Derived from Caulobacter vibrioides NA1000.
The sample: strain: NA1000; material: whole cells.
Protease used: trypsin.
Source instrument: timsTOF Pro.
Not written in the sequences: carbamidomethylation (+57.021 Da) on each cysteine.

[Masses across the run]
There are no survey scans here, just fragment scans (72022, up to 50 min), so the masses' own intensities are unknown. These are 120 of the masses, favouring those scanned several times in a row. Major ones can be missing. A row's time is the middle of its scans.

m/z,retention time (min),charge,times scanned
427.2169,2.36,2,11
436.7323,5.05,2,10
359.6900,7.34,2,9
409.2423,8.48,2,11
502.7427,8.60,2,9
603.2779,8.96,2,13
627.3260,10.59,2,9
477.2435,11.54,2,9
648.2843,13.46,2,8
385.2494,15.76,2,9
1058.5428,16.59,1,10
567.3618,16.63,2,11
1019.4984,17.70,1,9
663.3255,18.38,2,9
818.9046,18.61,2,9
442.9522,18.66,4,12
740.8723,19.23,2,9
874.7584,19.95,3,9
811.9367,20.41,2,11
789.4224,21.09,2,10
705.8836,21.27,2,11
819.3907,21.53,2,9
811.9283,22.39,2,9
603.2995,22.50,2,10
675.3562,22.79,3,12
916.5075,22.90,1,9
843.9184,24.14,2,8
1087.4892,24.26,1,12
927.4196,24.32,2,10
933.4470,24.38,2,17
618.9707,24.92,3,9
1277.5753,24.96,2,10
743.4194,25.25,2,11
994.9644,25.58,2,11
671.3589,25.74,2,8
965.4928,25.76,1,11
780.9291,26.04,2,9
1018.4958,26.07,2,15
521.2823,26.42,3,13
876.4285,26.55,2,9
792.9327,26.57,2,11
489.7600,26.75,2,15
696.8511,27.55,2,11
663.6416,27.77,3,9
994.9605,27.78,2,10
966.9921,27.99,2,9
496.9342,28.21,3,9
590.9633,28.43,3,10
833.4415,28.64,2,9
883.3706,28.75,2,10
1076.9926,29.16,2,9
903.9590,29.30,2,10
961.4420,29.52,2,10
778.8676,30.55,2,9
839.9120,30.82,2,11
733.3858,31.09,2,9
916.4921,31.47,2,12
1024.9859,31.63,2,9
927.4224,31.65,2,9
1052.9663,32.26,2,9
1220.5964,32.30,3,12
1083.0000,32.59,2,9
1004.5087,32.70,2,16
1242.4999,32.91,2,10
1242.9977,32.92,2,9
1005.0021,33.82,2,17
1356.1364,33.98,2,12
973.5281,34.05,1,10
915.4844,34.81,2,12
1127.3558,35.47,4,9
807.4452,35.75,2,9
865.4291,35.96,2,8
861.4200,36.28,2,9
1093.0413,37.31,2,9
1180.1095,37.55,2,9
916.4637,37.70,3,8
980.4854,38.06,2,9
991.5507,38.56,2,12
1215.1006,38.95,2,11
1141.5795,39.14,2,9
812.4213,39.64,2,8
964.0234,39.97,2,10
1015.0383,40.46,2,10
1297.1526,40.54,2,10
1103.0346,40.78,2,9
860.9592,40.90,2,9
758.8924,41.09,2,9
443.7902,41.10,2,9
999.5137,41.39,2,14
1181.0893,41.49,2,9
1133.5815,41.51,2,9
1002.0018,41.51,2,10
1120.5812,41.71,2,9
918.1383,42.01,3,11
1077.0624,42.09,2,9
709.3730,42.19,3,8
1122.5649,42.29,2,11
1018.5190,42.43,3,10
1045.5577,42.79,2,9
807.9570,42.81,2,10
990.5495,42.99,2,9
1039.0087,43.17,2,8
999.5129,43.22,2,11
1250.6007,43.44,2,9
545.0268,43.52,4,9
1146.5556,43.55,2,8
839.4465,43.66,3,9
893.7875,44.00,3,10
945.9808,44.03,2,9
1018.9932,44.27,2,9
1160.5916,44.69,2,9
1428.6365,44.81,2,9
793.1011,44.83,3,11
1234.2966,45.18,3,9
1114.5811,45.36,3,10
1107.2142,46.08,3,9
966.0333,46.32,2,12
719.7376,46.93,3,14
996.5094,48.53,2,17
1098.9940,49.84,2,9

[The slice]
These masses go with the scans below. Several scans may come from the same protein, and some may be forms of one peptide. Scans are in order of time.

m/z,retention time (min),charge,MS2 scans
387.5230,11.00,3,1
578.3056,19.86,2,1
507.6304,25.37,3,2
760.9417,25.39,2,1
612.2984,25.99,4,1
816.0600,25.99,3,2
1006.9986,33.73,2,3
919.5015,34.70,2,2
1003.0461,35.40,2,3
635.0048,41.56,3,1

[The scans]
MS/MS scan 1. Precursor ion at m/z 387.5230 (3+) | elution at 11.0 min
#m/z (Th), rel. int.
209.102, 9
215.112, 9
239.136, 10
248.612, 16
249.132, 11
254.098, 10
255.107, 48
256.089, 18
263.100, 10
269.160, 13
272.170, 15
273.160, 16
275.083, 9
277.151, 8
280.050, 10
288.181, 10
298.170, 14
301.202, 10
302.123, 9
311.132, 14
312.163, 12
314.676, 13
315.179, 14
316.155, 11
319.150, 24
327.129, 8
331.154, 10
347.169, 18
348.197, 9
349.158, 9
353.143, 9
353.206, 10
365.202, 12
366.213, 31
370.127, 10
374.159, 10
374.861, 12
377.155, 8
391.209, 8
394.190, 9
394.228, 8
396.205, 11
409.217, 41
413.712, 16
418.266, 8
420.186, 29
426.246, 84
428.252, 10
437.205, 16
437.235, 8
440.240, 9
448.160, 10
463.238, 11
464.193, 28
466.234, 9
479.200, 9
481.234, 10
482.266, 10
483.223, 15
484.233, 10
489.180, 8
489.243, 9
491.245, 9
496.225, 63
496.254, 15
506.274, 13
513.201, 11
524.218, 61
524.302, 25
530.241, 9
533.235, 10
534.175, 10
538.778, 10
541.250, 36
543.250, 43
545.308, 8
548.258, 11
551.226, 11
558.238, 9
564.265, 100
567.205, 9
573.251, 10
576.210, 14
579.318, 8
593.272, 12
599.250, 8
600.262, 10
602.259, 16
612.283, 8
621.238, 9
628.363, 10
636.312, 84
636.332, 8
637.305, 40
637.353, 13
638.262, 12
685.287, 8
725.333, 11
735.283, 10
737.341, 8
Suggested sequence: DRDHNPPGPR (90%)
Protein: Uncharacterized protein (CCNA_00387, A0A0H3C5R7)
Marked peaks: 426.25 y4, 496.23 a4, 524.22 b4, 255.11 b2-NH3, 409.22 y4-NH3, 272.17 y2, 506.27 y5-NH3, 638.26 b5, 312.16 y3-NH3, 254.10 b4-NH3(2+), 621.24 b5-NH3

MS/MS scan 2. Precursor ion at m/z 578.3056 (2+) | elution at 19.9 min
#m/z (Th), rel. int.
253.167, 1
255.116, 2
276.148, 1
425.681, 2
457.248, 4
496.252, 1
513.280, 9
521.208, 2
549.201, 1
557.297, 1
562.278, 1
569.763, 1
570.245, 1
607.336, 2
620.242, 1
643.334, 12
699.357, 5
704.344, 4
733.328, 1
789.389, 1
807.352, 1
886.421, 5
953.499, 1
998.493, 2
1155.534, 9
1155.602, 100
Suggested sequence: IRQDWPNAR (90%)
Protein: WecG/TagA-family glycosyltransferase HfsJ (hfsJ, A0A0H3C3R6)
Marked peaks: 1155.60 precursor, 643.33 y5, 513.28 b4, 886.42 y7, 699.36 b5, 457.25 y4, 496.25 b4-NH3, 253.17 b2-NH3

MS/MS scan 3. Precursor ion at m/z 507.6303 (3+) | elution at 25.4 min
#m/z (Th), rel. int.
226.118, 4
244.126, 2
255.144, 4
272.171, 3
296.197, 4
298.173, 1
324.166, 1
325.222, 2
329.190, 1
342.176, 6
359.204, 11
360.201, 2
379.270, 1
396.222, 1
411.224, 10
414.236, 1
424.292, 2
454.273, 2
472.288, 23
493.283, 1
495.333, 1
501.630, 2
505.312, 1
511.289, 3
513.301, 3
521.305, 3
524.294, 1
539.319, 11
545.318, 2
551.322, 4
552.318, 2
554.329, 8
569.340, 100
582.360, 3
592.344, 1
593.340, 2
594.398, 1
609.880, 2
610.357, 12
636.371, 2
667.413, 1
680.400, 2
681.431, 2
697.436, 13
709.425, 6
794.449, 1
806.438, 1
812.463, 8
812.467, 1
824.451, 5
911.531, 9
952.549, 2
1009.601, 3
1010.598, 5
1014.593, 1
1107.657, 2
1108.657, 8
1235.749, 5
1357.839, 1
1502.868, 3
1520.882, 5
Suggested sequence: DGLKPVVDKPISPR (99%)
Protein: Two-component receiver domain protein (CCNA_02659, A0A0H3C9M1)
Marked peaks: 569.34 y5, 472.29 y4, 697.44 y6, 610.36 b6, 539.32 PVVDK internal, 359.20 y3, 411.22 PVVD internal, 911.53 y8, 812.46 y7, 554.33 y10(2+), 709.43 b7, 342.18 y3-NH3, 1520.88 precursor, 824.45 b8, 1010.60 y9, 1235.75 y11, 255.14 y2-NH3, 296.20 PVV internal, 511.29 b5, 582.36 a6, 272.17 y2, 681.43 a7, 325.22 KPV internal, 552.32 y5-NH3, 424.29 KPVV internal, 952.55 b9, 1107.66 y10, 636.37 PVVDKP internal, 454.27 y4-H2O, 501.63 precursor-H2O(3+), 396.22 b4-H2O, 414.24 b4, 794.45 y7-H2O, 806.44 b8-H2O, 592.34 b6-H2O

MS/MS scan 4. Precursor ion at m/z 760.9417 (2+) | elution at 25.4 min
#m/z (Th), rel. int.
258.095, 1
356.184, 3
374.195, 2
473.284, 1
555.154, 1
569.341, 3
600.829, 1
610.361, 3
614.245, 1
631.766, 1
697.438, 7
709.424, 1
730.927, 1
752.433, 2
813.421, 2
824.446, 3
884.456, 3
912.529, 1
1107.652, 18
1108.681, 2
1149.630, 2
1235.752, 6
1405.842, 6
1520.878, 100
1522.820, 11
Same neutral mass as scan 3, at another charge and at about the same time. Shared peaks include scan 3's b6, b7, b8, y5, y6, y10 and y11.
Suggested sequence: DGLKPVVDKPISPR (99%)
Protein: Two-component receiver domain protein (CCNA_02659, A0A0H3C9M1)
Marked peaks: 1520.88 precursor, 1107.65 y10, 697.44 y6, 1405.84 y13, 1235.75 y11, 824.45 b8, 610.36 b6, 569.34 y5, 752.43 precursor-NH3(2+), 709.42 b7

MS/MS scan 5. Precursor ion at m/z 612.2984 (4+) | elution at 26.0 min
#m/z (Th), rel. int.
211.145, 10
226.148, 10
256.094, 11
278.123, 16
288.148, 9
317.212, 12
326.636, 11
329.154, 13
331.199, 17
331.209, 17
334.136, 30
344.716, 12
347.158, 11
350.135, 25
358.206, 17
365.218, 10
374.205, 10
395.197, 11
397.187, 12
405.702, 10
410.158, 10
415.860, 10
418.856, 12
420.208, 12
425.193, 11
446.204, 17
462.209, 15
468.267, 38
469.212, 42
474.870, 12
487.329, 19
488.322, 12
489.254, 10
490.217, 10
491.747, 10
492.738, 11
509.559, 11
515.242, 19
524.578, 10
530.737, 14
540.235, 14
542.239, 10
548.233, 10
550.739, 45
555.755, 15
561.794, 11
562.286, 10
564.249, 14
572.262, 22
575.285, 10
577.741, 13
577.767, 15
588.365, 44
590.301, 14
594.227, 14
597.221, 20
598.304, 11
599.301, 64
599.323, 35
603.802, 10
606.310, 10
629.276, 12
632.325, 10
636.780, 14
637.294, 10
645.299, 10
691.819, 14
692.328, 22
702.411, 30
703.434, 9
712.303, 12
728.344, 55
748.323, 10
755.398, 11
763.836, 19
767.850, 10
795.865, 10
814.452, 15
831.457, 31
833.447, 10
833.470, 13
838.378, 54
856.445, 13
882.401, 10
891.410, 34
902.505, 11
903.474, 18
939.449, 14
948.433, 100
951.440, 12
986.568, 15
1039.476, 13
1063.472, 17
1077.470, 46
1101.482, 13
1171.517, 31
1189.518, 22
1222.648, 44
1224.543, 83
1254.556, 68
Suggested sequence: IETHHGYFDATQGSAENTAVVAK (90%)
Protein: WecG/TagA-family glycosyltransferase HfsJ (hfsJ, A0A0H3C3R6)
Marked peaks: 1254.56 b11-H2O, 838.38 b7, 550.74 b9(2+), 588.37 y6, 831.46 y8, 1171.52 b10, 702.41 y7, 763.84 b14-H2O(2+), 487.33 y5, 691.82 b12-H2O(2+), 636.78 b11(2+), 329.15 b8(3+), 317.21 y3, 902.51 y9
Further peaks fit a co-eluting peptide: FEGYEMHVGR, 2+, precursor 612.78. Ions: 331.21 y3, 334.14 b3, 468.27 y4, 599.30 y5, 728.34 y6, 891.41 y7, 948.43 y8, 1077.47 y9

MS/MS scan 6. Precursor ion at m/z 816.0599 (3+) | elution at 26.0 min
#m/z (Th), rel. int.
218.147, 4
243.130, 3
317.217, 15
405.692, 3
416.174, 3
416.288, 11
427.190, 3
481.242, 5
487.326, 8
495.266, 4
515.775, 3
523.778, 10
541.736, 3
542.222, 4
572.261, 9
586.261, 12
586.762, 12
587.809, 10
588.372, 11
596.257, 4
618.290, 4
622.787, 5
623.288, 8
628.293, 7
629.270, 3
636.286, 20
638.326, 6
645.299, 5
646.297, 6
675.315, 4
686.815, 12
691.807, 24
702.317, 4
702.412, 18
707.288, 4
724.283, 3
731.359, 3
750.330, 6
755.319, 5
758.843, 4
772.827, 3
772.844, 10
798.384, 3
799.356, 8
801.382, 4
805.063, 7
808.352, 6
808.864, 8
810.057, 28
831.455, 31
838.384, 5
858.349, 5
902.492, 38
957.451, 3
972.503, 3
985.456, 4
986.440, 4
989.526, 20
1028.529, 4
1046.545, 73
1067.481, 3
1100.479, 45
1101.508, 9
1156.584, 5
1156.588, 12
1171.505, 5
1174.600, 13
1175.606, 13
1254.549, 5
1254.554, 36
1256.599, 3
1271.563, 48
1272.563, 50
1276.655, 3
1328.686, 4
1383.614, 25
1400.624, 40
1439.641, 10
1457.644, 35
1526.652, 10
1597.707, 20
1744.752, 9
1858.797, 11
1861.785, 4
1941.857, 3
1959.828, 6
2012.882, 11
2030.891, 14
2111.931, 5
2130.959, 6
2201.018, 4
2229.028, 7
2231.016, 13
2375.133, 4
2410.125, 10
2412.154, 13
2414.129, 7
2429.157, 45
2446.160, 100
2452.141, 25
The same neutral mass as scan 5, at another charge and at about the same time. Recurring here: scan 5's b7, b10, y3, y5, y6, y7, y8 and y9.
Suggested sequence: IETHHGYFDATQGSAENTAVVAK (99%)
Protein: WecG/TagA-family glycosyltransferase HfsJ (hfsJ, A0A0H3C3R6)
Marked peaks: 2446.16 precursor, 1046.55 y11, 1272.56 b11, 1100.48 b9, 1400.62 b12, 902.49 y9, 1254.55 b11-H2O, 1457.64 b13, 831.46 y8, 810.06 precursor-H2O(3+), 1383.61 b12-NH3, 691.81 b12-H2O(2+), 1597.71 b15-H2O, 989.53 y10, 702.41 y7, 317.22 y3, 2030.89 b19, 1175.61 y12 13C, 1174.60 y12, 586.76 b10(2+) 13C, 586.26 b10(2+), 1156.59 y12-H2O, 588.37 y6, 1858.80 b17, 416.29 y4, 2012.88 b19-H2O, 1439.64 b13-H2O, 1526.65 b14-H2O, 587.81 y12(2+), 772.84 b14(2+), 523.78 y11(2+), 1744.75 b16, 487.33 y5, 799.36 b15-H2O(2+), 2229.03 b21, 638.33 y13(2+), 808.35 b15(2+), 1959.83 b18, 1171.51 b10, 838.38 b7, 481.24 b4, 2111.93 b20-H2O, 1028.53 y11-H2O, 2201.02 a21, 1328.69 y14-H2O, 218.15 y2, 495.27 y10(2+), 985.46 b8, 618.29 b5, 675.32 b6, 243.13 b2, 957.45 a8, 1941.86 b18-H2O, 416.17 DATQ internal, 541.74 b9-H2O(2+), 972.50 y10-NH3, 731.36 y15(2+)

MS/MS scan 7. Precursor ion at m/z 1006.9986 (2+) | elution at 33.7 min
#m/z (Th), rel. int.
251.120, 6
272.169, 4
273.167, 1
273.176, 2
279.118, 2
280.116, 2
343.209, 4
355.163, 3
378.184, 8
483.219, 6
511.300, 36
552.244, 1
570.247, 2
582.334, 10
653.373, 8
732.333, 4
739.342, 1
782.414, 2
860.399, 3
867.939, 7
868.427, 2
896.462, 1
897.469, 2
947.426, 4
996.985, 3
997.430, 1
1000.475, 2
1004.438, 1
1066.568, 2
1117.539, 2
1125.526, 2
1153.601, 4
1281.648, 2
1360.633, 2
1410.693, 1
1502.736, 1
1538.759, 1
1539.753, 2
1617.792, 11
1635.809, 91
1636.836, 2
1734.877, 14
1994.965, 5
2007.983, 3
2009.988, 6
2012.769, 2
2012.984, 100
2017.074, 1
Suggested sequence: MFVPQEQSGLNEAAPAAPR (99%)
Protein: WecG/TagA-family glycosyltransferase HfsJ (hfsJ, A0A0H3C3R6)
Marked peaks: 2012.98 precursor, 1635.81 y16, 511.30 y5, 1734.88 y17, 1617.79 y16-H2O, 582.33 y6, 653.37 y7, 378.18 b3, 867.94 y17(2+), 483.22 PQEQ internal, 251.12 a2, 1153.60 y12, 732.33 b6, 947.43 b8, 343.21 y3, 272.17 y2, 860.40 b7, 355.16 PQE internal, 782.41 y8, 279.12 b2, 1066.57 y11, 1539.75 y15 13C, 1281.65 y13, 1117.54 b10, 1360.63 b12, 896.46 y9, 1538.76 y15, 1410.69 y14, 1004.44 b9

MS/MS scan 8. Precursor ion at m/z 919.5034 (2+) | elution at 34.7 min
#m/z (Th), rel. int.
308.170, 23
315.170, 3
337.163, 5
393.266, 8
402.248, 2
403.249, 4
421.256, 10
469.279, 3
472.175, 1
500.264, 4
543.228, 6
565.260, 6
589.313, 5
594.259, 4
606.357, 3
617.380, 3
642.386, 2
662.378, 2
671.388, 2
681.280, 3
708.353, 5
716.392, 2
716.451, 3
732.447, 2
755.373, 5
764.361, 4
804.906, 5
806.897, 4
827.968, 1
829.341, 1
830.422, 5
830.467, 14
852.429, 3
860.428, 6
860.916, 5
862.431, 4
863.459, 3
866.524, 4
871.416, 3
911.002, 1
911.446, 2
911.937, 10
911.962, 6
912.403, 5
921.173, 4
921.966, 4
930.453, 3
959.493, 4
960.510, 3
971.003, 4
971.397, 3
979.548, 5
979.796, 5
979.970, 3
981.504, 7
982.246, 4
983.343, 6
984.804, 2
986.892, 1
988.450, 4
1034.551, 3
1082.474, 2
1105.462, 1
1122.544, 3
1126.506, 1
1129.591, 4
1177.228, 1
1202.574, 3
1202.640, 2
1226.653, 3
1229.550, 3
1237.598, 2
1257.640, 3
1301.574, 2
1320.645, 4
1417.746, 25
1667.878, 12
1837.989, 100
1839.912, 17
Suggested sequence: LGHIPVVYVTGNADQVR (99%)
Protein: Two-component receiver domain protein (CCNA_02659, A0A0H3C9M1)
Marked peaks: 1837.99 precursor, 1417.75 y13, 308.17 b3, 1667.88 y15, 421.26 b4, 860.43 y8, 959.49 y9, 403.25 b4-H2O, 617.38 b6, 716.45 b7, 1122.54 y10, 402.25 y3, 911.00 precursor-NH3(2+)

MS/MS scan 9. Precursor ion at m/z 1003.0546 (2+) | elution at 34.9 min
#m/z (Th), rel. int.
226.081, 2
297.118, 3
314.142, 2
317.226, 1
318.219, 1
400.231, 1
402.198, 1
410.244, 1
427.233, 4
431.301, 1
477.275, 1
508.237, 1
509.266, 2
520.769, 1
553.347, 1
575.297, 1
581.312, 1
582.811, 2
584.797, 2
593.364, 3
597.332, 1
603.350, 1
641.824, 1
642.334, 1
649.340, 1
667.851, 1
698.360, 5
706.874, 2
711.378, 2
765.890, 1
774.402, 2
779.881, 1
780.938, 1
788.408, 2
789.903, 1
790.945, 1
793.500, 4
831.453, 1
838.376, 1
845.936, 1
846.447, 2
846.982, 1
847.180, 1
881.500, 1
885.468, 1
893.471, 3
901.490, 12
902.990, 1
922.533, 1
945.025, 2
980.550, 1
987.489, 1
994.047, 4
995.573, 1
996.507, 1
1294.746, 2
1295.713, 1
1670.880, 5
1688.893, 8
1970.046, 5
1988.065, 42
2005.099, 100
Suggested sequence: QNAIVANHNLHSLYLIGK (90%)
Protein: WecG/TagA-family glycosyltransferase HfsJ (hfsJ, A0A0H3C3R6)
Marked peaks: 2005.10 precursor, 901.49 b16(2+), 1688.89 b15, 698.36 b13-NH3(2+), 1670.88 b15-H2O, 994.05 precursor-H2O(2+), 427.23 b4, 593.36 y5, 297.12 b3-NH3, 1294.75 y11, 314.14 b3, 226.08 b2-NH3, 711.38 b7, 706.87 b13(2+), 509.27 b5-NH3, 788.41 b14(2+), 780.94 y14-H2O(2+), 477.28 SLYL internal, 641.82 b12-NH3(2+), 779.88 b14-NH3(2+), 597.33 b6

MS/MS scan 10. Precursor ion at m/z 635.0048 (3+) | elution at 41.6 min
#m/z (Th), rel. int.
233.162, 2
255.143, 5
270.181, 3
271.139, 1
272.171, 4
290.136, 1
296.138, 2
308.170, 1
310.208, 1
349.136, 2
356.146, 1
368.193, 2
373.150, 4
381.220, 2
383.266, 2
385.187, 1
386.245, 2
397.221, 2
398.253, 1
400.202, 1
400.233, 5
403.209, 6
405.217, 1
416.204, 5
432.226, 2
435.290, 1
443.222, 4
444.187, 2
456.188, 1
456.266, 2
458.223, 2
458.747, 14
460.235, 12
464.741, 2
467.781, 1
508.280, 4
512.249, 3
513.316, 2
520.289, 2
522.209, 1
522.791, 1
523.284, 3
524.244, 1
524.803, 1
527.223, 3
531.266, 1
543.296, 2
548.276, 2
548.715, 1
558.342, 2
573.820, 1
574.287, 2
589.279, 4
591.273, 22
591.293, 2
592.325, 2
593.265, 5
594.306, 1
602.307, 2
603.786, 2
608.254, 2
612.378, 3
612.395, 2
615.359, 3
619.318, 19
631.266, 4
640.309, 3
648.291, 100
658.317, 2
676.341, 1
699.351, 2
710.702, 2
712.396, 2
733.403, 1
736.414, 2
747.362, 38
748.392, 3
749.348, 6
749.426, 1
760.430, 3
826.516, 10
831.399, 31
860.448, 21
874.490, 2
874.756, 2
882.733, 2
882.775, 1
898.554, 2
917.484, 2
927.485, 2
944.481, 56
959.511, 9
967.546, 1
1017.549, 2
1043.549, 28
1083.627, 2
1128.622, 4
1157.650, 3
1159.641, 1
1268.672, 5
Suggested sequence: IRDYAPDIVLVGMGMPR (99%)
Protein: WecG/TagA-family glycosyltransferase HfsJ (hfsJ, A0A0H3C3R6)
Marked peaks: 648.29 y6, 944.48 b8, 747.36 y7, 831.40 b7, 1043.55 b9, 591.27 y5, 860.45 y8, 619.32 b5, 460.24 y4, 959.51 y9, 403.21 y3, 255.14 y2-NH3, 416.20 b7(2+), 272.17 y2, 631.27 y6-NH3, 270.18 LVG internal, 548.28 b4, 699.35 b6-NH3, 368.19 b3-NH3, 296.14 y5(2+), 520.29 a4, 594.31 y11(2+)
Further peaks fit a co-eluting peptide: DAWATLVLQRP, 2+, precursor 635.35. Ions: 373.15 b3, 444.19 b4, 513.32 y4, 612.38 y5, 658.32 b6, 826.52 y7, 1083.63 y9

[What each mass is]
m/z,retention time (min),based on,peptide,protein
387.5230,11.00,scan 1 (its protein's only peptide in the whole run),DRDHNPPGPR,Uncharacterized protein (A0A0H3C5R7) (rests on one peptide)
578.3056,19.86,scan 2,IRQDWPNAR,hfsJ
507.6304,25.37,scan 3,DGLKPVVDKPISPR,Two-component receiver domain protein (A0A0H3C9M1)
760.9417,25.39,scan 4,DGLKPVVDKPISPR,Two-component receiver domain protein (A0A0H3C9M1)
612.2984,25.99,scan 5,IETHHGYFDATQGSAENTAVVAK,hfsJ
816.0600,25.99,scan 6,IETHHGYFDATQGSAENTAVVAK,hfsJ
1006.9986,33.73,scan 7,MFVPQEQSGLNEAAPAAPR,hfsJ
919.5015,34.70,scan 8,LGHIPVVYVTGNADQVR,Two-component receiver domain protein (A0A0H3C9M1)
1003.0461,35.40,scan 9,QNAIVANHNLHSLYLIGK,hfsJ
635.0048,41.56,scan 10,IRDYAPDIVLVGMGMPR,hfsJ

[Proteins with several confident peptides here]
- Scans 2, 5, 6, 7, 9 and 10: 5 peptides of WecG/TagA-family glycosyltransferase HfsJ (hfsJ, A0A0H3C3R6). These scans cover residues 1-19, 59-76 and 151-199 of its 306 residues.
- Scans 3, 4 and 8: 2 peptides of Two-component receiver domain protein (CCNA_02659, A0A0H3C9M1). These scans cover residues 78-108 of its 120 residues.